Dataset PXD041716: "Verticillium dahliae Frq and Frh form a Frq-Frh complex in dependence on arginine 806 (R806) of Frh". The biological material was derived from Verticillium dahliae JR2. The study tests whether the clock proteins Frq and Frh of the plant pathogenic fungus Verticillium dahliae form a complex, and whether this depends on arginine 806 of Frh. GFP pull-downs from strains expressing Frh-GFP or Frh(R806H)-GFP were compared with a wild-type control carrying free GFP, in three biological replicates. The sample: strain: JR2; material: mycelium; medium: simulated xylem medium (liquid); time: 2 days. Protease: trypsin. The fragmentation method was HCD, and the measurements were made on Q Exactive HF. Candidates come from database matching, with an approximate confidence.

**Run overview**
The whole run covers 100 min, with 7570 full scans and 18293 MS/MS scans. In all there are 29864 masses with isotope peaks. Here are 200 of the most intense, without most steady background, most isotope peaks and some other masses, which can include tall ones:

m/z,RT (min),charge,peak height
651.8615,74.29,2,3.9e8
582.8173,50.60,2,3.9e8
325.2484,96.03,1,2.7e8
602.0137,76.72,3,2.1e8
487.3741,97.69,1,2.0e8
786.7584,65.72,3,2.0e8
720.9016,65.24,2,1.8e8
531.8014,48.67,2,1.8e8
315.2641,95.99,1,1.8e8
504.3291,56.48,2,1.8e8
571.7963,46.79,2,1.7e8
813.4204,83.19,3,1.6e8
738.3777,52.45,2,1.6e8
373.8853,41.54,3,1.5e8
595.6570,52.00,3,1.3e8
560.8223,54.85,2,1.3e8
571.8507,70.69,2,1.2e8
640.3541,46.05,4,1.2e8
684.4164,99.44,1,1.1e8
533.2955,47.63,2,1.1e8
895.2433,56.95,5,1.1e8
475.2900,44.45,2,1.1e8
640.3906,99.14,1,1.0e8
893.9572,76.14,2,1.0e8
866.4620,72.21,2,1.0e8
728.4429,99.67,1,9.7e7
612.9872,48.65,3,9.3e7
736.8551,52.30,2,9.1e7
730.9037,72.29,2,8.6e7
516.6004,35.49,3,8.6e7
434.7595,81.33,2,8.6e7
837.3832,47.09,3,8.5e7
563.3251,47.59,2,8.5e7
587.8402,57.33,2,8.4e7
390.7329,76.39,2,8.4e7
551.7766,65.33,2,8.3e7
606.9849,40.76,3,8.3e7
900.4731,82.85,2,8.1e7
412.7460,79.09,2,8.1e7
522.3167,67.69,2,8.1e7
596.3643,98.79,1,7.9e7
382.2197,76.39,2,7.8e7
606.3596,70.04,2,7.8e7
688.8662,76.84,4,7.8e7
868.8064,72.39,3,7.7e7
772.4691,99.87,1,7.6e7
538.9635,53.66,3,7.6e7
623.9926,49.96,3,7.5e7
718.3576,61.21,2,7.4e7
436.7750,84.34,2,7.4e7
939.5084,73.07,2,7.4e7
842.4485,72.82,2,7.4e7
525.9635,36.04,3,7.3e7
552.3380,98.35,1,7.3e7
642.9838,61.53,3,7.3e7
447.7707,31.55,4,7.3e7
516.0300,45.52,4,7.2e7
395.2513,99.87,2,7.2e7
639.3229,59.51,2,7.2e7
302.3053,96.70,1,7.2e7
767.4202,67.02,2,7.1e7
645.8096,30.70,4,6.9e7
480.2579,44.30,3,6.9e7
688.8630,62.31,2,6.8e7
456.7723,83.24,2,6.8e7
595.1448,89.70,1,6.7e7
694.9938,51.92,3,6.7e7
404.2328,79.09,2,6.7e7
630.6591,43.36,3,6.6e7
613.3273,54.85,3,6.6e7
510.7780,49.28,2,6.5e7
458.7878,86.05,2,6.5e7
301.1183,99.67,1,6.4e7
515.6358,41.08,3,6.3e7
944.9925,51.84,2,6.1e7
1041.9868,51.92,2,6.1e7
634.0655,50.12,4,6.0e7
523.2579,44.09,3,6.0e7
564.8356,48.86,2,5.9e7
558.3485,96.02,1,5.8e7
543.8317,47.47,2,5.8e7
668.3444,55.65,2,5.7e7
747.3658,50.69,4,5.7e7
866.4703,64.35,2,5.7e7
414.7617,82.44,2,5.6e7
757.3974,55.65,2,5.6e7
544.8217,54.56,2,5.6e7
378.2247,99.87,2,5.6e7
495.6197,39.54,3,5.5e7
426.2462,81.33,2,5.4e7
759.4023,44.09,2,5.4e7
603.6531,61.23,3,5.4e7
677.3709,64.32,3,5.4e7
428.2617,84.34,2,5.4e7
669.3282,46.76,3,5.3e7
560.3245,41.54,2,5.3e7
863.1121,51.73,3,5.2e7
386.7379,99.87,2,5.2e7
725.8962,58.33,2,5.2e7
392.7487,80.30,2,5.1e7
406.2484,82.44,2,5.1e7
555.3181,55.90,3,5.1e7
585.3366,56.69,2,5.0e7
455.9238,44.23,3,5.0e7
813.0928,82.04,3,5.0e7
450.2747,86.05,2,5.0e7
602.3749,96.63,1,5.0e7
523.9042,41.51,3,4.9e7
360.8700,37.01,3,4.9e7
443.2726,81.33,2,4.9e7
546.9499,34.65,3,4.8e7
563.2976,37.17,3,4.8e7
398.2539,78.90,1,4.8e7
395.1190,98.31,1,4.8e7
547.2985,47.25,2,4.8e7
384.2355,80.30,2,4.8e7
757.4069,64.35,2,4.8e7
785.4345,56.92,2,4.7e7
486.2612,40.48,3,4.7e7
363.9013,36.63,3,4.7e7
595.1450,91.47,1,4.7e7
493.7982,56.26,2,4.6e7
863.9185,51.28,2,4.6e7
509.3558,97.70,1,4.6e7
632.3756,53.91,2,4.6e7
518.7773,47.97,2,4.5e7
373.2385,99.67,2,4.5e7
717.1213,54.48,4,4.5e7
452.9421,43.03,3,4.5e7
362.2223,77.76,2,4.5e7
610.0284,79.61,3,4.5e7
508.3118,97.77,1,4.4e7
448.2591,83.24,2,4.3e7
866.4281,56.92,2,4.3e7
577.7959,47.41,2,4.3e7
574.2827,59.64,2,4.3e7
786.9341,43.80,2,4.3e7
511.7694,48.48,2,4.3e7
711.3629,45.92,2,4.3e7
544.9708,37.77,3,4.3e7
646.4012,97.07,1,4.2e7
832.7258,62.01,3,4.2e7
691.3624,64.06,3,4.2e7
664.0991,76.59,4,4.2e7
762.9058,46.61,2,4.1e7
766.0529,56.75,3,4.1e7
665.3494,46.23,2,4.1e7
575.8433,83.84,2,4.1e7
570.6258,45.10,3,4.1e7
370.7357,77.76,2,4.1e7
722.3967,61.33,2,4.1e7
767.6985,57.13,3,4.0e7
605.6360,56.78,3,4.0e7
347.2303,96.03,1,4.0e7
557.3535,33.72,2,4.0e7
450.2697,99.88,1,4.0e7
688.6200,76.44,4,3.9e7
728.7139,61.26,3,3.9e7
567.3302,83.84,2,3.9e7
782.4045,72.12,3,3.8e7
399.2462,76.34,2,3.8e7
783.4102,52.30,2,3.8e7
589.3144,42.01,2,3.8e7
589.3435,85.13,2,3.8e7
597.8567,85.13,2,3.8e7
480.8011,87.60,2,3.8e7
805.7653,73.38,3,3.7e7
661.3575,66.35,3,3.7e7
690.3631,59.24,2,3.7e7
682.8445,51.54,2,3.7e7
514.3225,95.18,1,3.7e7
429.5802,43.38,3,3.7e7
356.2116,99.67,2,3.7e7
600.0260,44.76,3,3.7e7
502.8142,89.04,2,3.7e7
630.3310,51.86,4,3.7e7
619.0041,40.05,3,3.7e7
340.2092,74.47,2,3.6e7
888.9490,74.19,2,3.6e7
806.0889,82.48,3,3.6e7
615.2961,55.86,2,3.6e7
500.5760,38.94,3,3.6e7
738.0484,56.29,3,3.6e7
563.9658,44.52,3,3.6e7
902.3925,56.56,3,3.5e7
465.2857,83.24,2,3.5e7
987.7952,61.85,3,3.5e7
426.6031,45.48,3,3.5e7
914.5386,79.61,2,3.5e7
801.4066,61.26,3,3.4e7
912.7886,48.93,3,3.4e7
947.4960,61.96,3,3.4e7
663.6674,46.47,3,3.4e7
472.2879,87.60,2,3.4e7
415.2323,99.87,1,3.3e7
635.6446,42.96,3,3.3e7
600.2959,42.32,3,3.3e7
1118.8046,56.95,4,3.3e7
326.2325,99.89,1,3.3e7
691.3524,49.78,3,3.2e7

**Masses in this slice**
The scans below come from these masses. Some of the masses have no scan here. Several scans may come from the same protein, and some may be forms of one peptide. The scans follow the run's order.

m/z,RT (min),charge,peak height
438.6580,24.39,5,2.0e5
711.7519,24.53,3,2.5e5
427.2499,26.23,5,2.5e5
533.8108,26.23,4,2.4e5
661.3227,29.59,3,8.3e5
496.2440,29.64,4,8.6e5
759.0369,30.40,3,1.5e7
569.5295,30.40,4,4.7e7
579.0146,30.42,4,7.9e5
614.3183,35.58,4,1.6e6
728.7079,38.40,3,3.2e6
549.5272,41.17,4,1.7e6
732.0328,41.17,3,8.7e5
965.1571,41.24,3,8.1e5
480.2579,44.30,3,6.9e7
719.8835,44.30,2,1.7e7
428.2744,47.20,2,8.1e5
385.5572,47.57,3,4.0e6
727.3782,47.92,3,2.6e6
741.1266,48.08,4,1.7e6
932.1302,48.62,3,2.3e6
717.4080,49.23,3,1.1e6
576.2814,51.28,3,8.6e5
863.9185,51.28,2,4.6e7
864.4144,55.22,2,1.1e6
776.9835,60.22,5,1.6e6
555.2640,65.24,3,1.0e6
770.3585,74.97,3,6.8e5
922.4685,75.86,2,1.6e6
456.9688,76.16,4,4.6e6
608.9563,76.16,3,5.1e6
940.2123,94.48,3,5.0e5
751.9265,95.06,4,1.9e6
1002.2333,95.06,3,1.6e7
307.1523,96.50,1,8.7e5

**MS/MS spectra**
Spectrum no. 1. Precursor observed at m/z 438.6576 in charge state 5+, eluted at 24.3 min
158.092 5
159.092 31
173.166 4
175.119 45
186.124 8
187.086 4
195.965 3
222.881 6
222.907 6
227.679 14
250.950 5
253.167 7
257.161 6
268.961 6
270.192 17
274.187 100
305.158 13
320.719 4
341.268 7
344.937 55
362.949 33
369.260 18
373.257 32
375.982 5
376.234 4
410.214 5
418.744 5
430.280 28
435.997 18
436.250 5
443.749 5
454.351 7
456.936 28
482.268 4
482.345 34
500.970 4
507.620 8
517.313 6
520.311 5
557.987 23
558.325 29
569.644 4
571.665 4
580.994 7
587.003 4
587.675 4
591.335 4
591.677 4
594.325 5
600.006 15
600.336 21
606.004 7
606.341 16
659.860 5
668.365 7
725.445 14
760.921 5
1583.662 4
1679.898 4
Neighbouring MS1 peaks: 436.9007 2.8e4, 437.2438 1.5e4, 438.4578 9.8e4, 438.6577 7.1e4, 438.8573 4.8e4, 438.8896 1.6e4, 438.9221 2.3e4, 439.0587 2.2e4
Matched peaks: 274.187 [y2] | 175.119 [y1] | 482.345 [b4] | 373.257 [y3] | 159.092 [immonium W] | 558.325 [b14³⁺] | 430.280 [y4] | 369.260 [b3] | 270.192 [b2] | 606.341 [b16³⁺] | 725.445 [b6] | 454.351 [a4] | 341.268 [a3] | 253.167 [b2-NH3] | 517.313 [y5] | 257.161 [y2-NH3] | 520.311 [b13³⁺] | 158.092 [y1-NH3]
Putative peptide: IRVIWGK[+58.0055]VTRPHGNSGVVR 0.65

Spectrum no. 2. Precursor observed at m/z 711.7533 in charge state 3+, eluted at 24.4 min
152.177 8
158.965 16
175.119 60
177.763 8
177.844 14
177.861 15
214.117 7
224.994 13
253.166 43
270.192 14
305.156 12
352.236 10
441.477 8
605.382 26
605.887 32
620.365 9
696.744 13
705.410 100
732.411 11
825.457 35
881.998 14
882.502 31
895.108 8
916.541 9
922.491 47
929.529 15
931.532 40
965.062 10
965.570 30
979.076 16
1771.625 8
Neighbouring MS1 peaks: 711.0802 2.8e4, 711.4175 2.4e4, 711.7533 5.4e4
Matched peaks: 705.410 [precursor-NH3³⁺] | 175.119 [y1] | 922.491 [y9] | 253.166 [b2-NH3] | 931.532 [y17²⁺] | 825.457 [y15²⁺] | 605.887 [b10²⁺ 13C] | 882.502 [y16²⁺ 13C] | 605.382 [b10²⁺] | 979.076 [b18²⁺] | 929.529 [b17²⁺] | 270.192 [b2] | 881.998 [y16²⁺] | 732.411 [y14²⁺] | 352.236 [b3-NH3]
Putative peptide: IRVIWGKVTRPHGNSGVVR with an M+2 precursor 0.90

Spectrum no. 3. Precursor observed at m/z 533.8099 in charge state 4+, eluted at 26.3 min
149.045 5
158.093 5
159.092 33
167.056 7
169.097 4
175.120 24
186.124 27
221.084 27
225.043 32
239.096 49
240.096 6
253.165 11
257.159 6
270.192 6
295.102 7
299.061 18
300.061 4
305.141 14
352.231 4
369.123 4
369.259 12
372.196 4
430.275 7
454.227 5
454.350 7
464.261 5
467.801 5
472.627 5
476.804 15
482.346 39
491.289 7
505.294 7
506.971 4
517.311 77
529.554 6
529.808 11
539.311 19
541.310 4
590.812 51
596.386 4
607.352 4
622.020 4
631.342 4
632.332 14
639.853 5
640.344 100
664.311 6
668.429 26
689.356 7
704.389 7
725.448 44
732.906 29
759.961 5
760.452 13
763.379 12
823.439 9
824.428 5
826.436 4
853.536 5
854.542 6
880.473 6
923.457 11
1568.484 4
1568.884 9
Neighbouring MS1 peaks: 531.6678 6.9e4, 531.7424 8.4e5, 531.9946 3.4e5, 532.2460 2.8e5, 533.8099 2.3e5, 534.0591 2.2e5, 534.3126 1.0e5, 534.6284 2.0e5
Matched peaks: 640.344 [y12²⁺] | 517.311 [y5] | 590.812 [y11²⁺] | 725.448 [b6] | 482.346 [b4] | 159.092 [immonium W] | 732.906 [y14²⁺] | 186.124 [GK internal] | 668.429 [b5] | 175.120 [y1] | 539.311 [b14³⁺] | 476.804 [b8²⁺] | 632.332 [y6] | 369.259 [b3] | 923.457 [y9] | 253.165 [b2-NH3] | 529.808 [precursor-NH3⁴⁺ 13C] | 704.389 [y13²⁺] | 454.350 [a4] | 689.356 [y7] | 430.275 [y4] | 270.192 [b2] | 880.473 [b16²⁺] | 257.159 [y2-NH3] | 529.554 [precursor-NH3⁴⁺] | 854.542 [b7 13C] | 853.536 [b7] | 467.801 [b8-H2O²⁺] | 158.093 [y1-NH3] | 596.386 [b10-H2O²⁺] | 631.342 [y12-H2O²⁺] | 352.231 [b3-NH3]
Putative peptide: IRVIWGKVTRPHGN[+0.9840]SGVVR 0.99

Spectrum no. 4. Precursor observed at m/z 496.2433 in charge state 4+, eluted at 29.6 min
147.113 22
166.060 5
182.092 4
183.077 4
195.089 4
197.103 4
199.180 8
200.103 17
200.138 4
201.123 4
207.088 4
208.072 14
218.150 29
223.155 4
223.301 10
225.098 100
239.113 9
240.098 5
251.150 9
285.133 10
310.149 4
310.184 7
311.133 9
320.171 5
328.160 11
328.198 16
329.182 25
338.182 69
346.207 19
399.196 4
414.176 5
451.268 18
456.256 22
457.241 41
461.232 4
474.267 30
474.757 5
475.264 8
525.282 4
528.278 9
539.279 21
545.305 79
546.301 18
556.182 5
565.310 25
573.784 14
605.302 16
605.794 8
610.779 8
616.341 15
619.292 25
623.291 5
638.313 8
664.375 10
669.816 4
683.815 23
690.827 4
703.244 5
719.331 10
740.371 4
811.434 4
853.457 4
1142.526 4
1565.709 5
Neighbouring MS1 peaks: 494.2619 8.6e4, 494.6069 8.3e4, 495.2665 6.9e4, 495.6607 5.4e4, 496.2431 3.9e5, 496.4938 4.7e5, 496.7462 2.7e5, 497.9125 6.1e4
Matched peaks: 225.098 [b2] | 545.305 [y5] | 338.182 [b3] | 457.241 [y4-NH3] | 474.267 [y4] | 218.150 [y2] | 565.310 [b5] | 329.182 [y3-NH3] | 619.292 [b10²⁺] | 683.815 [b11²⁺] | 456.256 [y4-H2O] | 147.113 [y1] | 539.279 [b9²⁺] | 346.207 [y3] | 451.268 [b4] | 200.103 [AQ internal] | 328.198 [y3-H2O] | 616.341 [y6] | 328.160 [AQQ internal] | 664.375 [b6] | 719.331 [b12²⁺] | 285.133 [FH internal] | 528.278 [y5-NH3] | 251.150 [HL internal] | 610.779 [b10-NH3²⁺] | 310.184 [a3] | 474.757 [b8²⁺] | 320.171 [b3-H2O] | 556.182 [HEC[+57.0215]E internal] | 414.176 [FHE internal] | 399.196 [AAQQ internal] | 197.103 [a2] | 207.088 [b2-H2O] | 200.138 [y2-H2O] | 201.123 [y2-NH3] | 223.155 [HL-CO internal]
Putative peptide: SHLLNVFHEC[+57.0215]EAAQQAK 0.99

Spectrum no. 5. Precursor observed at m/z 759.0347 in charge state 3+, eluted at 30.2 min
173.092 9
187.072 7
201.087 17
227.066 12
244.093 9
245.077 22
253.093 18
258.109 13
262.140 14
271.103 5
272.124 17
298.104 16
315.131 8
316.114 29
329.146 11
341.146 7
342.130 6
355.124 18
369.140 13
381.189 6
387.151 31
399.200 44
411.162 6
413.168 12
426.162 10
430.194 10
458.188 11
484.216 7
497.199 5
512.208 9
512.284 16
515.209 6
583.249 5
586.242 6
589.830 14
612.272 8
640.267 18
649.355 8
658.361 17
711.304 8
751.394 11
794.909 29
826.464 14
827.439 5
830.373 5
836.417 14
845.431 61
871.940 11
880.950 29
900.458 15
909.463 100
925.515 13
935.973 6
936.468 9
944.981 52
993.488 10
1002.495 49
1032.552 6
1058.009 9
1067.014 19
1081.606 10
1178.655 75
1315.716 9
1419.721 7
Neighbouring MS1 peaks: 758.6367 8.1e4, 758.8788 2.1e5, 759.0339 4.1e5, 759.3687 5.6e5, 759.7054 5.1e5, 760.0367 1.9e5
Matched peaks: 909.463 [y18²⁺] | 1178.655 [y11] | 845.431 [y16²⁺] | 944.981 [y19²⁺] | 1002.495 [y20²⁺] | 399.200 [y3] | 387.151 [b4] | 316.114 [AED internal] | 794.909 [y15²⁺] | 880.950 [y17²⁺] | 245.077 [ED internal] | 1067.014 [y21²⁺] | 253.093 [DH internal] | 201.087 [AE internal] | 272.124 [b3] | 658.361 [y12²⁺] | 512.284 [y4] | 298.104 [AED-H2O internal] | 900.458 [y18-H2O²⁺] | 262.140 [y2] | 589.830 [y11²⁺] | 369.140 [b4-H2O] | 925.515 [y8] | 227.066 [ED-H2O internal] | 458.188 [b5] | 751.394 [y14²⁺] | 871.940 [y17-H2O²⁺] | 1081.606 [y10] | 993.488 [y20-H2O²⁺] | 430.194 [a5] | 1058.009 [y21-H2O²⁺] | 1315.716 [y12] | 173.092 [AT internal] | 936.468 [y19-NH3²⁺] | 244.093 [DAG internal] | 649.355 [y12-H2O²⁺] | 315.131 [DAGA internal] | 187.072 [DA internal] | 515.209 [b6] | 411.162 [SADH internal] | 381.189 [y3-H2O] | 935.973 [y19-H2O²⁺] | 586.242 [b7] | 497.199 [b6-H2O]
Putative peptide: AAEDAGATSADHPGVVSNILHDK 0.99

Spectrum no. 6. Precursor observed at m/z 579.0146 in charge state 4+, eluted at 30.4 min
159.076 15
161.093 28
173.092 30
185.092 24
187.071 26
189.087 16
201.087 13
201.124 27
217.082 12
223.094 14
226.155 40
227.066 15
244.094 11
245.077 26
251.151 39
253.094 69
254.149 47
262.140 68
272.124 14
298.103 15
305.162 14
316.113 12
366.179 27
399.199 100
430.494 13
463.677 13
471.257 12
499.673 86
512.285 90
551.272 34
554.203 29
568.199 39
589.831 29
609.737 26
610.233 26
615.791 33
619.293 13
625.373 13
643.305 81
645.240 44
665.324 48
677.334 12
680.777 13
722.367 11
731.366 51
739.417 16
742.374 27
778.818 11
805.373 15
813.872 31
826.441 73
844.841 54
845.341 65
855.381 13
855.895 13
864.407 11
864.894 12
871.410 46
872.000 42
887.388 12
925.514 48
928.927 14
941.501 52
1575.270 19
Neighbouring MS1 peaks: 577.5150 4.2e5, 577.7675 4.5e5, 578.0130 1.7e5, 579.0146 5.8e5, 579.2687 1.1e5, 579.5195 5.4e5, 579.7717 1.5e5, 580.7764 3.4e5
Against scan 5, the neutral mass is about 37.95 Da heavier. Shared peaks include that scan's b3, y2, y3, y4, y8 and y11²⁺. Shifted by that mass, divided by the ion's charge: that scan's y15²⁺ to 813.872, y16²⁺ to 864.407.
Matched peaks: 399.199 [y3] | 512.285 [y4] | 826.441 [y7] | 262.140 [y2] | 845.341 [b18²⁺ 13C] | 844.841 [b18²⁺] | 925.514 [y8] | 254.149 [PGV internal] | 645.240 [b14²⁺] | 568.199 [b12²⁺] | 813.872 [y15²⁺] | 589.831 [y11²⁺] | 366.179 [LHD internal] | 739.417 [y6] | 805.373 [y15-NH3²⁺] | 298.103 [AED-H2O internal] | 272.124 [b3] | 855.895 [y16-NH3²⁺] | 625.373 [y5] | 619.293 [y18³⁺] | 316.113 [AED internal] | 778.818 [b17-H2O²⁺] | 864.407 [y16²⁺] | 244.094 [DAG internal]
Putative peptide: AAEDAGATSADHPGVVSNILHDK + a calcium ion in place of two protons (+37.947 Da) (site open) 0.90

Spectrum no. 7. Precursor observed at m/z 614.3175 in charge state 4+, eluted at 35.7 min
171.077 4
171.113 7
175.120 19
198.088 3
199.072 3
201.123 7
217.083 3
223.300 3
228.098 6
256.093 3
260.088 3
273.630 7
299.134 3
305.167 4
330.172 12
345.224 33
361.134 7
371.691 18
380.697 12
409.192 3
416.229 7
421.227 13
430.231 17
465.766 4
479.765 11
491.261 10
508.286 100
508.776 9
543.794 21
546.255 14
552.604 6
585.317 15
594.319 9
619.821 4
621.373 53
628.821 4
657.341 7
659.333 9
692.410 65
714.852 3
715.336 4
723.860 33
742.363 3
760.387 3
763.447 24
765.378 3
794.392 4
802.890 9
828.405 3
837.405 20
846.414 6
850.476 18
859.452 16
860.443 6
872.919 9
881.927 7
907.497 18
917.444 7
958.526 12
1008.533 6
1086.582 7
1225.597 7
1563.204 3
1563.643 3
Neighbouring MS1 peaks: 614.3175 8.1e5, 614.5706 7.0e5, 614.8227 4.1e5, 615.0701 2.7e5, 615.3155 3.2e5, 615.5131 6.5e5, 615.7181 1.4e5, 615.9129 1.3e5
Matched peaks: 508.286 [y4] | 692.410 [y6] | 621.373 [y5] | 723.860 [b14²⁺] | 345.224 [y3] | 763.447 [y7] | 543.794 [b10²⁺] | 837.405 [b17-H2O²⁺] | 175.120 [y1] | 371.691 [b6-H2O²⁺] | 907.497 [y9] | 850.476 [y8] | 430.231 [b7²⁺] | 859.452 [b7] | 585.317 [b11-H2O²⁺] | 546.255 [b4] | 421.227 [b7-H2O²⁺] | 380.697 [b6²⁺] | 330.172 [b5²⁺] | 958.526 [b8] | 479.765 [b8²⁺] | 491.261 [y4-NH3] | 872.919 [b18-H2O²⁺] | 594.319 [b11²⁺] | 659.333 [b5] | 802.890 [b16²⁺] | 171.113 [GL internal] | 1086.582 [b10] | 201.123 [TV internal] | 273.630 [b4²⁺] | 657.341 [b13-H2O²⁺] | 361.134 [TSGD internal] | 917.444 [b19²⁺] | 881.927 [b18²⁺] | 846.414 [b17²⁺] | 628.821 [b12-H2O²⁺] | 715.336 [b14-NH3²⁺] | 760.387 [b6] | 217.083 [DT internal] | 409.192 [b3] | 765.378 [b15-H2O²⁺] | 260.088 [SGD internal] | 199.072 [DT-H2O internal] | 714.852 [b14-H2O²⁺]
Putative peptide: DRHHLTVVGATSGDTGSAAIYGLR 0.99

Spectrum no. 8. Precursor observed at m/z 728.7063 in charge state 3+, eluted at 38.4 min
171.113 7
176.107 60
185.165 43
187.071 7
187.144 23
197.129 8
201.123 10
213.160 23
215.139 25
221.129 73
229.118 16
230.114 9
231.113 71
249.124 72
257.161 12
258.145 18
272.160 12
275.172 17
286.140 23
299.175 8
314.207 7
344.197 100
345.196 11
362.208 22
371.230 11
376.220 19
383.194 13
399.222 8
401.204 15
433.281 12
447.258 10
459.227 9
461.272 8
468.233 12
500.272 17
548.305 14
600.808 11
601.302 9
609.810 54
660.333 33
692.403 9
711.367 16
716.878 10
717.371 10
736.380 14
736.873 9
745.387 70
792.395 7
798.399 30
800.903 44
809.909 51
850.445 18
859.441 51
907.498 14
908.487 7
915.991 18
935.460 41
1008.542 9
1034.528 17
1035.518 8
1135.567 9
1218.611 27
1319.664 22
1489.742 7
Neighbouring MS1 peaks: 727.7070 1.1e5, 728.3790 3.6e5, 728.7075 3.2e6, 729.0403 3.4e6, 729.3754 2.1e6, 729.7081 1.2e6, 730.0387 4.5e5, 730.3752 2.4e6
Matched peaks: 344.197 [b6²⁺] | 798.399 [y17²⁺] | 907.498 [y9] | 1008.542 [y10] | 692.403 [y6] | 399.222 [b8-H2O²⁺]
Putative peptide: HHLTVVGATSGDTGSAAIYGLR with an M+1 precursor 0.55

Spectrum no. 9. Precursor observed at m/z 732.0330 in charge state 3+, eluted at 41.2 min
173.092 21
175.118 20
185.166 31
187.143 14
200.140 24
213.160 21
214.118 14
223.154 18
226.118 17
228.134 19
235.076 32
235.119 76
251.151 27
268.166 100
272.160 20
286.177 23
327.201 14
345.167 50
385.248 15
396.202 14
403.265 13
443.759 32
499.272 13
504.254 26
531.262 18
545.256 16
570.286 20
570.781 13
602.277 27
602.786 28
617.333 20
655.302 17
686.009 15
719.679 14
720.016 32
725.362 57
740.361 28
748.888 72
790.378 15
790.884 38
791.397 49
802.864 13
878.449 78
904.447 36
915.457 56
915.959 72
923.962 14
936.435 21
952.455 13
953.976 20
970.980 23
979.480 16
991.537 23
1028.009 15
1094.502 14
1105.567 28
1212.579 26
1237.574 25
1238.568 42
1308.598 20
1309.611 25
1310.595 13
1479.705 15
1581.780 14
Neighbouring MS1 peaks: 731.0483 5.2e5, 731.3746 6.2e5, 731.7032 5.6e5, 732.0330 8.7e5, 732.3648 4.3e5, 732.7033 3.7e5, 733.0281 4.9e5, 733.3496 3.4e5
Matched peaks: 878.449 [y7] | 915.959 [y16-NH3²⁺ 13C] | 915.457 [y16-NH3²⁺] | 791.397 [y13²⁺] | 235.076 [b2] | 1105.567 [y9] | 602.277 [b11²⁺] | 504.254 [y4] | 991.537 [y8] | 175.118 [y1] | 617.333 [y5] | 545.256 [b10²⁺] | 923.962 [y16²⁺] | 952.455 [b9]
Putative peptide: SM[+15.9949]LGAHPELHNIFNISNQR 0.99

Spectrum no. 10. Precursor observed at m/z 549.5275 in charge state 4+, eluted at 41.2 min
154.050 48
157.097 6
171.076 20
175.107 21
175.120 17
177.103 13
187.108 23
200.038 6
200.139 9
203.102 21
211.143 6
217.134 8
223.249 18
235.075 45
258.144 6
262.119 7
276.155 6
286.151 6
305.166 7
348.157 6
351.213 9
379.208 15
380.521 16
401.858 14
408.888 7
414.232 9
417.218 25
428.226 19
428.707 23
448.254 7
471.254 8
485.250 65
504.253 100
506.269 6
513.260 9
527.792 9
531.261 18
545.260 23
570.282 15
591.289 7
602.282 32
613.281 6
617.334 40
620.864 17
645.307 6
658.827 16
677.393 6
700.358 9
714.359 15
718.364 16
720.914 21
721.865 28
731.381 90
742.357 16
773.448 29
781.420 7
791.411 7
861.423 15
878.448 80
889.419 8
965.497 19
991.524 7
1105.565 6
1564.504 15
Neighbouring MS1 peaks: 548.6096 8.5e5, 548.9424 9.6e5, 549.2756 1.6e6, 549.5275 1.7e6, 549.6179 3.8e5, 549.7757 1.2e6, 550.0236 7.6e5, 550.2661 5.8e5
Matched peaks: 504.253 [y4] | 731.381 [y6] | 878.448 [y7] | 235.075 [b2] | 617.334 [y5] | 602.282 [b11²⁺] | 417.218 [y3] | 545.260 [b10²⁺] | 171.076 [b2-CH4SO] | 175.120 [y1] | 658.827 [b12²⁺] | 861.423 [y7-NH3] | 379.208 [LGAH internal] | 714.359 [y6-NH3] | 401.858 [b11³⁺] | 791.411 [y13²⁺] | 262.119 [FN internal] | 591.289 [PELHN internal] | 991.524 [y8] | 613.281 [b6] | 348.157 [b3] | 1105.565 [y9] | 286.151 [y2-NH3]
Putative peptide: SM[+15.9949]LGAHPELHNIFNISNQR with an M+1 precursor 0.99

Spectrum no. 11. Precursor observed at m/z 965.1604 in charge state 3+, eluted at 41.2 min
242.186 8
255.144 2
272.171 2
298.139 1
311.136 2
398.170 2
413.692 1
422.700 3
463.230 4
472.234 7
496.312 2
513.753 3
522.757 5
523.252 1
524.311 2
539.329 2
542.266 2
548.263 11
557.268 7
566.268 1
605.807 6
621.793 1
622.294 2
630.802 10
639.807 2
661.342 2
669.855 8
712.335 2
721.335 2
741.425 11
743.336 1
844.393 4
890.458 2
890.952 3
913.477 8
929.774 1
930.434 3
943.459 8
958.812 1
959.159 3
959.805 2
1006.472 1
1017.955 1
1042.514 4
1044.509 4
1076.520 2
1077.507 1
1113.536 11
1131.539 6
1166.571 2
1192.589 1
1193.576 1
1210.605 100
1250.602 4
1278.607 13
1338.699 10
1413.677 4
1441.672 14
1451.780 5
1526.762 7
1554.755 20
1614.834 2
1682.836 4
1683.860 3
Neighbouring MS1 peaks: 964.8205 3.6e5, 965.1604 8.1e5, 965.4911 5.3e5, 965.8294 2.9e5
Matched peaks: 1210.605 [y12] | 1554.755 [b13] | 1441.672 [b12] | 1278.607 [b11] | 741.425 [y7] | 1338.699 [y13] | 630.802 [b11-H2O²⁺] | 943.459 [b8] | 669.855 [y13²⁺] | 242.186 [LK internal] | 913.477 [y9] | 1526.762 [a13] | 557.268 [b10-H2O²⁺] | 472.234 [b8²⁺] | 605.807 [y12²⁺] | 1131.539 [b10] | 522.757 [b9²⁺] | 1451.780 [y14] | 463.230 [b8-H2O²⁺] | 1044.509 [b9] | 844.393 [b7] | 1682.836 [b14] | 1042.514 [y10] | 1413.677 [a12] | 513.753 [b9-H2O²⁺] | 422.700 [b7²⁺] | 890.952 [b15²⁺ 13C] | 542.266 [b4] | 890.458 [b15²⁺] | 1076.520 [b19²⁺] | 1614.834 [y15] | 639.807 [b11²⁺] | 721.335 [b12²⁺] | 272.171 [y2] | 539.329 [y5] | 255.144 [y2-NH3] | 712.335 [b12-H2O²⁺] | 311.136 [FY internal] | 398.170 [SFY internal] | 661.342 [y13-NH3²⁺] | 413.692 [b7-H2O²⁺] | 1193.576 [y12-NH3] | 566.268 [b10²⁺] | 1192.589 [y12-H2O] | 743.336 [b6] | 958.812 [precursor-H2O³⁺] | 298.139 [PAE internal]
Putative peptide: RQQESNTVTSFYLKPAEGDTTGPLPR with an M+1 precursor 0.99

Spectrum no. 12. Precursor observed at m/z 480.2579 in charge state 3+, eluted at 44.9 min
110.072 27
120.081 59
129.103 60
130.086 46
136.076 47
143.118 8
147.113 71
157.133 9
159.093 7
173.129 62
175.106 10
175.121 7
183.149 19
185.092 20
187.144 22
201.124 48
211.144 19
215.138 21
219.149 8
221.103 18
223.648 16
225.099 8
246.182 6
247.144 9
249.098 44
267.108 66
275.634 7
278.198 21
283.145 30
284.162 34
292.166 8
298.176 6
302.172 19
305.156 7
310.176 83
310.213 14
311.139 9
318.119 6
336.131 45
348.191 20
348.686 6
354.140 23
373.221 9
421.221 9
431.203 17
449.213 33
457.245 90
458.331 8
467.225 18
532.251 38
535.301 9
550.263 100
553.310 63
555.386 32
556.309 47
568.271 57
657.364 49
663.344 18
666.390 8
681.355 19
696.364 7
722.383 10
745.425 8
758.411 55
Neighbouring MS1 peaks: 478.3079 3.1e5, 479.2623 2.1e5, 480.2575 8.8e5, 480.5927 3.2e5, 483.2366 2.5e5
Matched peaks: 550.263 [b5-H2O] | 457.245 [y3] | 310.176 [y2] | 147.113 [y1] | 267.108 [b2] | 173.129 [SL-CO internal] | 129.103 [y1-H2O] | 120.081 [immonium F] | 568.271 [b5] | 758.411 [y6] | 657.364 [y5] | 201.124 [SL internal] | 136.076 [immonium Y] | 556.309 [y4] | 130.086 [y1-NH3] | 336.131 [b3-H2O] | 249.098 [b2-H2O] | 284.162 [SLT-H2O internal] | 449.213 [b4-H2O] | 283.145 [FY-CO internal] | 110.072 [immonium H] | 354.140 [b3] | 187.144 [LT-CO internal] | 215.138 [LT internal] | 348.191 [TVF internal] | 681.355 [b6] | 302.172 [SLT internal] | 467.225 [b4] | 663.344 [b6-H2O] | 311.139 [FY internal] | 247.144 [VF internal] | 225.099 [HS internal] | 292.166 [y2-H2O] | 219.149 [VF-CO internal] | 275.634 [b5-H2O²⁺]
Putative peptide: EHSLTITTVFYK 0.99

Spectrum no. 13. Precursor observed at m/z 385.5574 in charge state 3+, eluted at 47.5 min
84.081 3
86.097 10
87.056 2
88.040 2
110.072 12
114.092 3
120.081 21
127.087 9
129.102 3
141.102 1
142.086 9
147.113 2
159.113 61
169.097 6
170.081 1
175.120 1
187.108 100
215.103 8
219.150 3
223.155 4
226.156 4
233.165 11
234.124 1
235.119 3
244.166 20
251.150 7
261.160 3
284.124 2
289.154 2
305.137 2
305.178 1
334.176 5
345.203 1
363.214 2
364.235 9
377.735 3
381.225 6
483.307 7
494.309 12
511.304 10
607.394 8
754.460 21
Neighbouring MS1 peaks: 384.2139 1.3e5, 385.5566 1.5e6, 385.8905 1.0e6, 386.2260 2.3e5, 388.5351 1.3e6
Matched peaks: 187.108 [a2] | 120.081 [immonium F] | 754.460 [y6] | 244.166 [y2] | 110.072 [immonium H] | 494.309 [y4] | 233.165 [FI-CO internal] | 511.304 [FILH internal] | 86.097 [immonium L/I] | 364.235 [ILH internal] | 607.394 [y5] | 215.103 [b2] | 251.150 [LH internal] | 381.225 [y3] | 334.176 [SVF internal] | 226.156 [y2-H2O] | 223.155 [LH-CO internal] | 261.160 [FI internal] | 235.119 [HP internal] | 377.735 [y6²⁺] | 84.081 [immonium K-NH3] | 129.102 [y1-H2O] | 363.214 [y3-H2O] | 88.040 [a1] | 284.124 [b3-H2O] | 147.113 [y1]
Putative peptide: DVSVFILHPK 0.99

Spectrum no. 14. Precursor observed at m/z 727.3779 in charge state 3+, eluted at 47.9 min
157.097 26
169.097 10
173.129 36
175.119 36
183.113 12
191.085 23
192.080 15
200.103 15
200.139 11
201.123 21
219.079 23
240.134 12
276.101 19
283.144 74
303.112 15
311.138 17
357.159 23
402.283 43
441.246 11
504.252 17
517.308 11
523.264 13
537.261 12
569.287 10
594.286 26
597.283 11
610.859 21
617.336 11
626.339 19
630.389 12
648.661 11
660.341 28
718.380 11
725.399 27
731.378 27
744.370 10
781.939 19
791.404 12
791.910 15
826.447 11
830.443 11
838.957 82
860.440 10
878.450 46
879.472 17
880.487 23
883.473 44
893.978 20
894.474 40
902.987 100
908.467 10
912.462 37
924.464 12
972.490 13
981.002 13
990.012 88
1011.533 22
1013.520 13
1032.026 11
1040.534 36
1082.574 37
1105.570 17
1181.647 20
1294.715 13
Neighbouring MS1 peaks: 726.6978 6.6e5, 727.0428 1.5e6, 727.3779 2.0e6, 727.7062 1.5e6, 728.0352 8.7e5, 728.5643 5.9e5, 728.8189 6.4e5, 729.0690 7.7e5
Matched peaks: 878.450 [y7] | 175.119 [y1] | 731.378 [y6] | 594.286 [b11²⁺] | 191.085 [a2] | 219.079 [b2] | 1105.570 [y9] | 504.252 [y4] | 791.910 [y13²⁺ 13C] | 537.261 [b10²⁺] | 791.404 [y13²⁺] | 597.283 [b6] | 617.336 [y5] | 569.287 [a6] | 860.440 [y7-H2O]
Putative peptide: SMLGAHPELHNIFNISNQR with an M+2 precursor 0.85

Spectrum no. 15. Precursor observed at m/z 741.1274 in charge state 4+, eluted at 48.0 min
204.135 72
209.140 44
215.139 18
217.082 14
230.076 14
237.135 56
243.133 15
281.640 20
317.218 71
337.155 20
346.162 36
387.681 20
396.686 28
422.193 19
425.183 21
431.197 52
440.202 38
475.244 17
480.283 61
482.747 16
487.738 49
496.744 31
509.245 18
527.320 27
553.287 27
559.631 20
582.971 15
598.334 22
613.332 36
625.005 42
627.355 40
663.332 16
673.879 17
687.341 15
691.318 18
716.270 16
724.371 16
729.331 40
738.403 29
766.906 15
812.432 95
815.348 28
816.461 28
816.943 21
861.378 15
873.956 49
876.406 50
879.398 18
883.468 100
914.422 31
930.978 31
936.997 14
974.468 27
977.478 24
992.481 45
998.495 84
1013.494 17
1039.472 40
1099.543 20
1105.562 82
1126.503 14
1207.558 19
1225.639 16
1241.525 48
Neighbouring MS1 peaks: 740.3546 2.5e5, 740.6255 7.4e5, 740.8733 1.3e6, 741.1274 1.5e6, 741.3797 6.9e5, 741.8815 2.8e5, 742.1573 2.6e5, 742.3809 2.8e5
Matched peaks: 883.468 [y8] | 812.432 [y7] | 998.495 [y9] | 1105.562 [b10] | 204.135 [y2] | 317.218 [y3] | 480.283 [y4] | 237.135 [b2] | 431.197 [b8-H2O²⁺] | 873.956 [b16²⁺] | 487.738 [b9-H2O²⁺] | 992.481 [b9] | 209.140 [a2] | 627.355 [y5] | 440.202 [b8²⁺] | 346.162 [b6²⁺] | 930.978 [b17²⁺] | 496.744 [b9²⁺] | 738.403 [b13²⁺] | 396.686 [b7²⁺] | 553.287 [b10²⁺] | 974.468 [b9-H2O] | 425.183 [NFY internal] | 387.681 [b7-H2O²⁺] | 337.155 [b6-H2O²⁺] | 281.640 [b5²⁺] | 1099.543 [y10] | 879.398 [b8] | 215.139 [IE-CO internal] | 691.318 [b6] | 673.879 [b12²⁺] | 475.244 [b4] | 724.371 [y6-NH3] | 582.971 [b16³⁺] | 766.906 [b14²⁺] | 861.378 [b8-H2O] | 243.133 [IE internal] | 217.082 [SE internal] | 230.076 [DN internal]
Putative peptide: HVTHSETSLIKIEGVDNTDAANFYLGK with an M+2 precursor 0.98

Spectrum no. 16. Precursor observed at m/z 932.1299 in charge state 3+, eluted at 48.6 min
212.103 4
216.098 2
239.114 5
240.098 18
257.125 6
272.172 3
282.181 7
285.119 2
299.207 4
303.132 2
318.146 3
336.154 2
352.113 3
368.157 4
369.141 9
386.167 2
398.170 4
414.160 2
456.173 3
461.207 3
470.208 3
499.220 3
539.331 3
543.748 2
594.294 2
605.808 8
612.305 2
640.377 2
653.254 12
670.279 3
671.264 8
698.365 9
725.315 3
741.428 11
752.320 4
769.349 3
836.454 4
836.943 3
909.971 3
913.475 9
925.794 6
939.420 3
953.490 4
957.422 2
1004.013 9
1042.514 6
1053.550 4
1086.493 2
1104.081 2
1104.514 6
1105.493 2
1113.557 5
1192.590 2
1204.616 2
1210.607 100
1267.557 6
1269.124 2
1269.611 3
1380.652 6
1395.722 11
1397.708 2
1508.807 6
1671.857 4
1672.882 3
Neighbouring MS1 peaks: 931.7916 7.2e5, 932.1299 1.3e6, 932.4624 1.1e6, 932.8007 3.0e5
Matched peaks: 1210.607 [y12] | 240.098 [b2-NH3] | 741.428 [y7] | 369.141 [b3-NH3] | 913.475 [y9] | 671.264 [b6-NH3] | 605.808 [y12²⁺] | 1267.557 [b11-H2O] | 257.125 [b2] | 1042.514 [y10] | 1380.652 [b12-H2O] | 1113.557 [y11] | 239.114 [b2-H2O] | 398.170 [SFY internal] | 368.157 [b3-H2O] | 272.172 [y2] | 499.220 [TSFY internal] | 1269.611 [y23²⁺] | 318.146 [TSF-H2O internal] | 539.331 [y5] | 670.279 [b6-H2O] | 769.349 [b7-H2O] | 456.173 [b4-NH3] | 386.167 [b3] | 336.154 [TSF internal] | 303.132 [SNT internal] | 957.422 [b9-H2O] | 216.098 [NT internal] | 1105.493 [b10-NH3] | 1192.590 [y12-H2O] | 640.377 [y6] | 285.119 [SNT-H2O internal]
Putative peptide: QQESNTVTSFYLK[+58.0055]PAEGDTTGPLPR 0.40

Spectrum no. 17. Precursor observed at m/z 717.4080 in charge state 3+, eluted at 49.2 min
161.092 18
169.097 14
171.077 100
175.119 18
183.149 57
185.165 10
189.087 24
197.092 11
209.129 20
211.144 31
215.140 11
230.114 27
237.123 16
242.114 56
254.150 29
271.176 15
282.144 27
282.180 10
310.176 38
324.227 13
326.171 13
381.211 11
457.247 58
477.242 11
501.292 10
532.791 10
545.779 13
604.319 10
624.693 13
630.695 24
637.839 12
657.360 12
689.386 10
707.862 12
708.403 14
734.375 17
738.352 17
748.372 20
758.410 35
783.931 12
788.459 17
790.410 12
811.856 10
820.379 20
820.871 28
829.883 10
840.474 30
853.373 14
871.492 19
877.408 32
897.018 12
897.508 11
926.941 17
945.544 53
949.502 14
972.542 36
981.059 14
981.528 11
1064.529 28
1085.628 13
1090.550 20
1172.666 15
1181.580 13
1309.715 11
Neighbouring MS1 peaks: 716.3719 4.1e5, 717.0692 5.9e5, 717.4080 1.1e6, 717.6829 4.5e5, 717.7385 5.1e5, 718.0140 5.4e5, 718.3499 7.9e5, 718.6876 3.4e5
Matched peaks: 171.077 [b2-H2O] | 457.247 [y3] | 183.149 [PI-CO internal] | 242.114 [b3-H2O] | 945.544 [y16²⁺] | 310.176 [y2] | 972.542 [y8] | 758.410 [y6] | 211.144 [PI internal] | 840.474 [b8] | 189.087 [b2] | 630.695 [y16³⁺] | 871.492 [y7] | 161.092 [a2] | 1172.666 [y10] | 169.097 [AP internal] | 981.059 [y17²⁺] | 324.227 [PIL internal] | 1085.628 [y9] | 897.018 [y15²⁺] | 657.360 [y5] | 783.931 [y13²⁺] | 1309.715 [y11] | 215.140 [LT internal] | 532.791 [b10²⁺] | 282.180 [API internal]
Putative peptide: STAPILKEHSLTITTVFYK with an M+1 precursor 0.99

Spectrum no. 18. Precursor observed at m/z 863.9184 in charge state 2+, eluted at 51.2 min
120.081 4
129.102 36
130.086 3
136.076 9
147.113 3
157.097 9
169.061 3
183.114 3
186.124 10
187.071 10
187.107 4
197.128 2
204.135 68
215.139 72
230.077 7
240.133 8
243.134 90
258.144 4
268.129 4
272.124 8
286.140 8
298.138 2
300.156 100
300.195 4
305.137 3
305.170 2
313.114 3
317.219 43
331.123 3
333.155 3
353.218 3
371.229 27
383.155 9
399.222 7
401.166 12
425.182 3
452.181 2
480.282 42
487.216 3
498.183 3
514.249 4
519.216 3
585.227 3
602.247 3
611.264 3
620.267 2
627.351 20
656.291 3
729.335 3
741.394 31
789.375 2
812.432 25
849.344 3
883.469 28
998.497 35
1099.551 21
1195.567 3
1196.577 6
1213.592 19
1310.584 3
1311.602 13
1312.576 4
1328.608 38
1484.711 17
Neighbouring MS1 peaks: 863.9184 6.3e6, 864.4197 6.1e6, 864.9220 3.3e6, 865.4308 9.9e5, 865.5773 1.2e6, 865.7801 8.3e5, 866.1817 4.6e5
Matched peaks: 300.156 [b3] | 243.134 [b2] | 215.139 [a2] | 204.135 [y2] | 317.219 [y3] | 480.282 [y4] | 1328.608 [y12] | 129.102 [y1-H2O] | 998.497 [y9] | 741.394 [y6] | 883.469 [y8] | 371.229 [a4] | 812.432 [y7] | 1099.551 [y10] | 627.351 [y5] | 1213.592 [y11] | 1484.711 [y14] | 401.166 [EGVD internal] | 186.124 [y2-H2O] | 187.071 [EG internal] | 136.076 [immonium Y] | 157.097 [GV internal] | 286.140 [EGV internal] | 272.124 [GVD internal] | 399.222 [b4] | 230.077 [DN internal] | 514.249 [b5] | 120.081 [immonium F] | 268.129 [EGV-H2O internal] | 300.195 [y3-NH3] | 187.107 [y2-NH3] | 147.113 [y1] | 130.086 [y1-NH3] | 656.291 [y12-NH3²⁺] | 313.114 [DNT-H2O internal] | 169.061 [EG-H2O internal] | 333.155 [ANF internal] | 425.182 [NFY internal] | 611.264 [b6-NH3] | 729.335 [b7] | 1195.567 [y11-H2O] | 331.123 [DNT internal]
Putative peptide: IEGVDNTDAANFYLGK 0.99

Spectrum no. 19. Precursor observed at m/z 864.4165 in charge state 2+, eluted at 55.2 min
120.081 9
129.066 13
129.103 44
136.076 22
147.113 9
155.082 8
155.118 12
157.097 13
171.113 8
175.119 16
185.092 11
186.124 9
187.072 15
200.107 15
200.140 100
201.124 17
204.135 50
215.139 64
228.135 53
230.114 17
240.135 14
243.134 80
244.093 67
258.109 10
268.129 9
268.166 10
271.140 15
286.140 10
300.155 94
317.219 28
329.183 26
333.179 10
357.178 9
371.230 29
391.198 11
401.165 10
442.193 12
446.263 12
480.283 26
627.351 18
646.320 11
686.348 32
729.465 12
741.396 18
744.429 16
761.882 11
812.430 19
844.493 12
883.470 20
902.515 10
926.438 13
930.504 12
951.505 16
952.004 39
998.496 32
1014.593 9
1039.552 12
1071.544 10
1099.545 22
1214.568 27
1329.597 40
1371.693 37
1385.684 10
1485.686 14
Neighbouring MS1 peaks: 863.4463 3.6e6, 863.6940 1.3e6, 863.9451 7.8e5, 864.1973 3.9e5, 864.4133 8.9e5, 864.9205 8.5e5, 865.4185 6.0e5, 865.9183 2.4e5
Compared with scan 18, the neutral mass is about 1.00 Da heavier. The peaks in common include that scan's y3, y4, y5, y6, y7, y8, y9 and y10. Moved by the same mass: that scan's y11 to 1214.568, y12 to 1329.597, y14 to 1485.686.
Matched peaks: 300.155 [b3] | 243.134 [b2] | 215.139 [a2] | 204.135 [y2] | 129.103 [y1-H2O] | 1329.597 [y12] | 998.496 [y9] | 317.219 [y3] | 1214.568 [y11] | 480.283 [y4] | 136.076 [immonium Y] | 1099.545 [y10] | 883.470 [y8] | 812.430 [y7] | 741.396 [y6] | 627.351 [y5] | 187.072 [EG internal] | 1485.686 [y14] | 157.097 [GV internal] | 258.109 [DAA internal] | 286.140 [EGV internal] | 401.165 [EGVD internal] | 186.124 [y2-H2O] | 120.081 [immonium F] | 268.129 [EGV-H2O internal] | 147.113 [y1] | 171.113 [LG internal]
Putative peptide: IEGVDN[+0.9840]TDAANFYLGK 0.99

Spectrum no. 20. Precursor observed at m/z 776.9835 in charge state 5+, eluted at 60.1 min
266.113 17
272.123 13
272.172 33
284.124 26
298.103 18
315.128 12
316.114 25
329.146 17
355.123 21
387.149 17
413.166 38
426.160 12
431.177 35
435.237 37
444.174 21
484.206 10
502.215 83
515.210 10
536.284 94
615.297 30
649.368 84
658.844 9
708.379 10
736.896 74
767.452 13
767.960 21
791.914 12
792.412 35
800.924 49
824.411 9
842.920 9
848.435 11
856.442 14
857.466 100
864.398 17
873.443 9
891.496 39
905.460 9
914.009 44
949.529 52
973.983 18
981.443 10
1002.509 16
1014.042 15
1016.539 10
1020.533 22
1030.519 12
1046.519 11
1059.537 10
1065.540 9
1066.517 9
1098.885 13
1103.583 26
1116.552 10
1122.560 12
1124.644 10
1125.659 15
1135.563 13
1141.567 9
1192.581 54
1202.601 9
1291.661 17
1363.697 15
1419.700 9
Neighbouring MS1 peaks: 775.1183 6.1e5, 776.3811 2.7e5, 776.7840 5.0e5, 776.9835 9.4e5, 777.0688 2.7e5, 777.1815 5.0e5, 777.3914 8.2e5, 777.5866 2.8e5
Matched peaks: none made
Putative peptide: unassigned

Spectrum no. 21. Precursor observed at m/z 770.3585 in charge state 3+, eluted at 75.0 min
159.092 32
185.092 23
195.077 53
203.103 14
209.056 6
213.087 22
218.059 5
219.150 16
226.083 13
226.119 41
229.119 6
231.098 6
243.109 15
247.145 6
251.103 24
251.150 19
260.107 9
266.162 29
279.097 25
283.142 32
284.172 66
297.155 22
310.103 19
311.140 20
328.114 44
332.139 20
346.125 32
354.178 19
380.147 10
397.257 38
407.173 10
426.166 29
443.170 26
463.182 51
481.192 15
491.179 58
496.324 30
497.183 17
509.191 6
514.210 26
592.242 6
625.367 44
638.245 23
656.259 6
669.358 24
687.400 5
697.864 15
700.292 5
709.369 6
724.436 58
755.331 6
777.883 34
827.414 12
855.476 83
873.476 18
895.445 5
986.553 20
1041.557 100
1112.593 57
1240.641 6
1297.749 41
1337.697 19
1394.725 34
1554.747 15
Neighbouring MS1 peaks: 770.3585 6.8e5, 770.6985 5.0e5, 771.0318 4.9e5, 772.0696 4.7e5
Matched peaks: 1041.557 [y8] | 855.476 [y7] | 284.172 [y2] | 724.436 [y6] | 491.179 [b4-H2O] | 1112.593 [y9] | 328.114 [b3-H2O] | 625.367 [y5] | 226.119 [PQ internal] | 397.257 [y3] | 1394.725 [y12] | 777.883 [y13²⁺] | 283.142 [GPQ internal] | 346.125 [b3] | 159.092 [immonium W] | 496.324 [y4] | 266.162 [y2-H2O] | 426.166 [DYF internal] | 443.170 [C[+57.0215]GPQ internal] | 279.097 [DY internal] | 669.358 [y11²⁺] | 251.103 [DY-CO internal] | 638.245 [b5-H2O] | 297.155 [PQA internal] | 213.087 [b2-H2O] | 311.140 [YF internal] | 251.150 [LH internal] | 1337.697 [y11] | 354.178 [GPQA internal] | 219.150 [FV-CO internal] | 697.864 [y12²⁺] | 1554.747 [y13] | 481.192 [a4] | 203.103 [a2] | 827.414 [y14²⁺] | 380.147 [TDY internal] | 407.173 [FVC[+57.0215] internal] | 260.107 [VC[+57.0215] internal] | 247.145 [FV internal] | 229.119 [VE internal] | 656.259 [b5] | 1240.641 [y10] | 231.098 [b2] | 755.331 [b6] | 509.191 [b4] | 218.059 [C[+57.0215]G internal]
Putative peptide: ETDYFVC[+57.0215]GPQAWMVEVLHK 0.99

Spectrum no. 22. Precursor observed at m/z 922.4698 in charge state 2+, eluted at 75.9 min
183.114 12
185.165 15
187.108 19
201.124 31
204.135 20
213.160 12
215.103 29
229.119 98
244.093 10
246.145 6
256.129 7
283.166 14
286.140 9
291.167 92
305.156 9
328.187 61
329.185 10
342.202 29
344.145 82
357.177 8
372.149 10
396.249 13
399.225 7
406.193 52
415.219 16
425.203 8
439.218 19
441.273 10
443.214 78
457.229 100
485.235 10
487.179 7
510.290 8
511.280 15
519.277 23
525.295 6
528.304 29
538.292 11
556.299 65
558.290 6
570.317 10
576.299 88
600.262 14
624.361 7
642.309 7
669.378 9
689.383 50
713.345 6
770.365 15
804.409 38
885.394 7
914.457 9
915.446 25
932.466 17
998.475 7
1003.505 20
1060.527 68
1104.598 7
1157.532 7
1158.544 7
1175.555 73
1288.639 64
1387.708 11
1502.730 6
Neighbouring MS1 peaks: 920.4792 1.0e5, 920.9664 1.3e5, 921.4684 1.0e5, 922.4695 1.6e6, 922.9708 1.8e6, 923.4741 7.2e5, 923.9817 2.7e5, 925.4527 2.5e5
Matched peaks: none made
Putative peptide: no peptide assigned

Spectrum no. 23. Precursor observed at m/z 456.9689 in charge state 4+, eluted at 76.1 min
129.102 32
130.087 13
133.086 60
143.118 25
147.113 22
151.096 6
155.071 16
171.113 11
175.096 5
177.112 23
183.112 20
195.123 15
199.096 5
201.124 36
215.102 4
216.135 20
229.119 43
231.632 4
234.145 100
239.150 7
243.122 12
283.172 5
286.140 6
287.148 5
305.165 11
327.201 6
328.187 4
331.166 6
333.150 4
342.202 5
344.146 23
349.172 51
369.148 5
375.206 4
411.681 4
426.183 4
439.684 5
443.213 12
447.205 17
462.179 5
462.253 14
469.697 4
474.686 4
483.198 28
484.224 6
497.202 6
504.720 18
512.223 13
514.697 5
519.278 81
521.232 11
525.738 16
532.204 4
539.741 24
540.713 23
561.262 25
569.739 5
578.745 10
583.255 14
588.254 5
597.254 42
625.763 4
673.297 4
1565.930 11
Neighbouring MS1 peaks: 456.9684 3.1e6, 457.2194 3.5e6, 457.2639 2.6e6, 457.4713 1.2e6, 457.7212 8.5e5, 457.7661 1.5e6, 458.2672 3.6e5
Matched peaks: 234.145 [y2] | 519.278 [y5] | 349.172 [y3] | 229.119 [b2] | 201.124 [a2] | 129.102 [y1-H2O] | 143.118 [LG-CO internal] | 344.146 [DLD internal] | 147.113 [y1] | 216.135 [y2-H2O] | 462.253 [y4] | 130.087 [y1-NH3] | 512.223 [y10-H2O²⁺] | 443.213 [DLDV internal] | 171.113 [LG internal] | 521.232 [y10²⁺] | 578.745 [y11²⁺] | 286.140 [LDG internal] | 342.202 [b3] | 569.739 [y11-H2O²⁺] | 328.187 [LDV internal] | 231.632 [y4²⁺] | 215.102 [DV internal]
Putative peptide: LDLDVLDGAQDLGLDSK, carrying a calcium ion in place of two protons (+37.947 Da) at an undetermined site 0.90

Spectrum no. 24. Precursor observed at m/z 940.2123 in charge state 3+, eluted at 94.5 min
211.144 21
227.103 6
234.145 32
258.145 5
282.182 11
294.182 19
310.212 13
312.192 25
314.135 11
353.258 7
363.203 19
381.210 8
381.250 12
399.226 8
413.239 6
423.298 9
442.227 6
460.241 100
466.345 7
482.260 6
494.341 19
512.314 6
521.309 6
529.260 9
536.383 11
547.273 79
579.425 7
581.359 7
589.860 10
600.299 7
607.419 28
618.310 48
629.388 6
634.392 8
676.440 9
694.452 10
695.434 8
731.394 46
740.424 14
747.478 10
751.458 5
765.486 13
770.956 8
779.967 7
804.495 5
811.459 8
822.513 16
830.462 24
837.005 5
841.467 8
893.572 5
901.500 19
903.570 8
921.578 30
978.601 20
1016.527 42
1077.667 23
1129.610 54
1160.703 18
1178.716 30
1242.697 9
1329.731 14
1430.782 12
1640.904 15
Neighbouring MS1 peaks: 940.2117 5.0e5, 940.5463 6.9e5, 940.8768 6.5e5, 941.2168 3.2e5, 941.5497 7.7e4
Matched peaks: 460.241 [y4] | 547.273 [y5] | 1129.610 [y11] | 618.310 [y6] | 731.394 [y7] | 1016.527 [y10] | 234.145 [y2] | 1178.716 [b13] | 921.578 [b10] | 607.419 [b6] | 312.192 [TPL internal] | 830.462 [y8] | 1077.667 [b12] | 211.144 [PL internal] | 978.601 [b11] | 901.500 [y9] | 294.182 [TPL-H2O internal] | 1160.703 [b13-H2O] | 822.513 [b9] | 1640.904 [y16] | 1329.731 [y13] | 765.486 [b8] | 310.212 [PLV internal] | 1430.782 [y14] | 381.250 [b4] | 282.182 [b3] | 314.135 [SPE internal] | 536.383 [PLVLL internal] | 694.452 [b7] | 747.478 [b8-H2O] | 676.440 [b7-H2O] | 529.260 [y5-H2O] | 423.298 [PLVL internal] | 1242.697 [y12] | 399.226 [PLTS internal] | 903.570 [b10-H2O] | 579.425 [a6] | 353.258 [a4] | 600.299 [y6-H2O] | 413.239 [TPLT internal] | 442.227 [y4-H2O] | 227.103 [PE internal] | 258.145 [GVT internal] | 804.495 [b9-H2O]
Putative peptide: APLVLLSAGVGVTPLTSILDAVLASPESK 0.99

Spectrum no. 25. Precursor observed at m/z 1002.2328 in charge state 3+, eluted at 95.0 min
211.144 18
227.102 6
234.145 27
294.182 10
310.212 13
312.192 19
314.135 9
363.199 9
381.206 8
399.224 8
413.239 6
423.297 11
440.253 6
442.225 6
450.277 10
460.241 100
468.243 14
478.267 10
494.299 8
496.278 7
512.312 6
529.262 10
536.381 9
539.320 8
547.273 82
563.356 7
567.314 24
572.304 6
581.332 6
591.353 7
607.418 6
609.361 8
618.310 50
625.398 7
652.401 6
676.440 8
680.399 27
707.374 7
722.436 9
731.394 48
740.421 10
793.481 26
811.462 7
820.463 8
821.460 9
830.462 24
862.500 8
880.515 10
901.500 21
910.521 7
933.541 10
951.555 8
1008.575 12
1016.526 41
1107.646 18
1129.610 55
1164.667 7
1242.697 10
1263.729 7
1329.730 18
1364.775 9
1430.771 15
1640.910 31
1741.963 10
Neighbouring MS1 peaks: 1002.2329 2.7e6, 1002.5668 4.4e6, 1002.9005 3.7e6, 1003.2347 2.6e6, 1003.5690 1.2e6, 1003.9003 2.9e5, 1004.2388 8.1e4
Relative to scan 24, the neutral mass is about 186.06 Da heavier. Shared peaks include that scan's y8, y9, y10, y11, y12, y13, y14 and y16. Shifted by that mass: scan 24's b3 to 468.243 (b5 here), b4 to 567.314 (b6 here), b6 to 793.481 (b8 here), b7 to 880.515 (b9 here), b8 to 951.555 (b10 here).
Matched peaks: 460.241 [y4] | 547.273 [y5] | 1129.610 [y11] | 618.310 [y6] | 731.394 [y7] | 1016.526 [y10] | 1640.910 [y16] | 234.145 [y2] | 680.399 [b7] | 793.481 [b8] | 830.462 [y8] | 567.314 [b6] | 901.500 [y9] | 312.192 [TPL internal] | 1107.646 [b12] | 1329.730 [y13] | 211.144 [PL internal] | 1430.771 [y14] | 468.243 [b5] | 310.212 [PLV internal] | 1008.575 [b11] | 423.297 [PLVL internal] | 294.182 [TPL-H2O internal] | 880.515 [b9] | 1741.963 [y17] | 1242.697 [y12] | 529.262 [y5-H2O] | 933.541 [b10-H2O] | 1364.775 [b15] | 314.135 [SPE internal] | 536.381 [PLVLL internal] | 862.500 [b9-H2O] | 399.224 [PLTS internal] | 539.320 [a6] | 951.555 [b10] | 1164.667 [b13] | 707.374 [y14-NH3²⁺] | 1263.729 [b14] | 440.253 [a5] | 512.312 [PLTSI internal] | 227.102 [PE internal] | 652.401 [a7] | 413.239 [TPLT internal]
Putative peptide: ADAPLVLLSAGVGVTPLTSILDAVLASPESK 0.99

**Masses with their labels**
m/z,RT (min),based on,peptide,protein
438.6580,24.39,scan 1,IRVIWGK[+58.0055]VTRPHGNSGVVR (uncertain),"60S ribosomal protein L33-A (A0AA45ALP8), if the peptide is right"
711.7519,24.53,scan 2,IRVIWGKVTRPHGNSGVVR with an M+2 precursor,60S ribosomal protein L33-A (A0AA45ALP8)
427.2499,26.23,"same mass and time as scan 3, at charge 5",IRVIWGKVTRPHGN[+0.9840]SGVVR,60S ribosomal protein L33-A (A0AA45ALP8)
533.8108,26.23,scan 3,IRVIWGKVTRPHGN[+0.9840]SGVVR,60S ribosomal protein L33-A (A0AA45ALP8)
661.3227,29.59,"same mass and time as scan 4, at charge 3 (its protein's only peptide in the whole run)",SHLLNVFHEC[+57.0215]EAAQQAK,Haloacid dehalogenase (A0A2J8DWF8) (rests on one peptide)
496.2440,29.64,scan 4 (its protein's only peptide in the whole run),SHLLNVFHEC[+57.0215]EAAQQAK,Haloacid dehalogenase (A0A2J8DWF8) (rests on one peptide)
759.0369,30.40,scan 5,AAEDAGATSADHPGVVSNILHDK,nitric oxide dioxygenase (A0A2J8EPV9)
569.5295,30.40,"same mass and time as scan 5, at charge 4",AAEDAGATSADHPGVVSNILHDK,nitric oxide dioxygenase (A0A2J8EPV9)
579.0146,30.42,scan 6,"AAEDAGATSADHPGVVSNILHDK, carrying a calcium ion in place of two protons (+37.947 Da) at an undetermined site",nitric oxide dioxygenase (A0A2J8EPV9)
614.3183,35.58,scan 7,DRHHLTVVGATSGDTGSAAIYGLR,Threonine synthase (A0AA44WBW3)
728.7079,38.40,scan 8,HHLTVVGATSGDTGSAAIYGLR with an M+1 precursor (uncertain),"Threonine synthase (A0AA44WBW3), if the peptide is right"
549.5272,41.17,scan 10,SM[+15.9949]LGAHPELHNIFNISNQR with an M+1 precursor,nitric oxide dioxygenase (A0A2J8EPV9)
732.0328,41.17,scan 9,SM[+15.9949]LGAHPELHNIFNISNQR,nitric oxide dioxygenase (A0A2J8EPV9)
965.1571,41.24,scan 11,RQQESNTVTSFYLKPAEGDTTGPLPR with an M+1 precursor,nitric oxide dioxygenase (A0A2J8EPV9)
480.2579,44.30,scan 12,EHSLTITTVFYK,nitric oxide dioxygenase (A0A2J8EPV9)
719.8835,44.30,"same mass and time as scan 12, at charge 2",EHSLTITTVFYK,nitric oxide dioxygenase (A0A2J8EPV9)
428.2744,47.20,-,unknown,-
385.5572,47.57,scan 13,DVSVFILHPK,Threonine synthase (A0AA44WBW3)
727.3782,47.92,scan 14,SMLGAHPELHNIFNISNQR with an M+2 precursor,nitric oxide dioxygenase (A0A2J8EPV9)
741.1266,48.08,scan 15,HVTHSETSLIKIEGVDNTDAANFYLGK with an M+2 precursor,60S ribosomal protein L33-A (A0AA45ALP8)
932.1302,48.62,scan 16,QQESNTVTSFYLK[+58.0055]PAEGDTTGPLPR (only a guess),"nitric oxide dioxygenase (A0A2J8EPV9), if the peptide is right"
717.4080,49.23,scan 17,STAPILKEHSLTITTVFYK with an M+1 precursor,nitric oxide dioxygenase (A0A2J8EPV9)
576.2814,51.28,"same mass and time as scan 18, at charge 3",IEGVDNTDAANFYLGK,60S ribosomal protein L33-A (A0AA45ALP8)
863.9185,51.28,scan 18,IEGVDNTDAANFYLGK,60S ribosomal protein L33-A (A0AA45ALP8)
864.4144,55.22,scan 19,IEGVDN[+0.9840]TDAANFYLGK,60S ribosomal protein L33-A (A0AA45ALP8)
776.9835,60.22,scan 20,unknown,-
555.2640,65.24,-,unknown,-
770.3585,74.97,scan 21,ETDYFVC[+57.0215]GPQAWMVEVLHK,nitric oxide dioxygenase (A0A2J8EPV9)
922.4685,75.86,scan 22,unknown,-
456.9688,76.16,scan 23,"LDLDVLDGAQDLGLDSK plus a calcium ion in place of two protons (+37.947 Da), site not determined",nitric oxide dioxygenase (A0A2J8EPV9)
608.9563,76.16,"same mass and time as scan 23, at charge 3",LDLDVLDGAQDLGLDSK with a calcium ion in place of two protons (+37.947 Da) (unlocalised),nitric oxide dioxygenase (A0A2J8EPV9)
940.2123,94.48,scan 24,APLVLLSAGVGVTPLTSILDAVLASPESK,nitric oxide dioxygenase (A0A2J8EPV9)
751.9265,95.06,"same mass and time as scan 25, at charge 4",ADAPLVLLSAGVGVTPLTSILDAVLASPESK,nitric oxide dioxygenase (A0A2J8EPV9)
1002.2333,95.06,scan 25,ADAPLVLLSAGVGVTPLTSILDAVLASPESK,nitric oxide dioxygenase (A0A2J8EPV9)
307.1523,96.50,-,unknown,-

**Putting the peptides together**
- Scans 2, 3, 15, 18 and 19: 3 peptides of 60S ribosomal protein L33-A (BJF96_g4705, A0AA45ALP8). These scans cover residues 23-49 and 66-84 of its 109 residues. Scan 1 may belong here too.
- Scans 5, 6, 9, 10, 11, 12, 14, 17, 21, 23, 24 and 25: 9 peptides of nitric oxide dioxygenase (BJF96_g9975, A0A2J8EPV9). These scans cover residues 47-84, 193-218, 263-285, 311-341 and 400-435 of its 459 residues. Scan 16 may belong here too.
- Scans 7 and 13: 2 peptides of Threonine synthase (BJF96_g7971, A0AA44WBW3). These scans cover residues 163-186 and 190-199 of its 557 residues. Scan 8 may belong here too.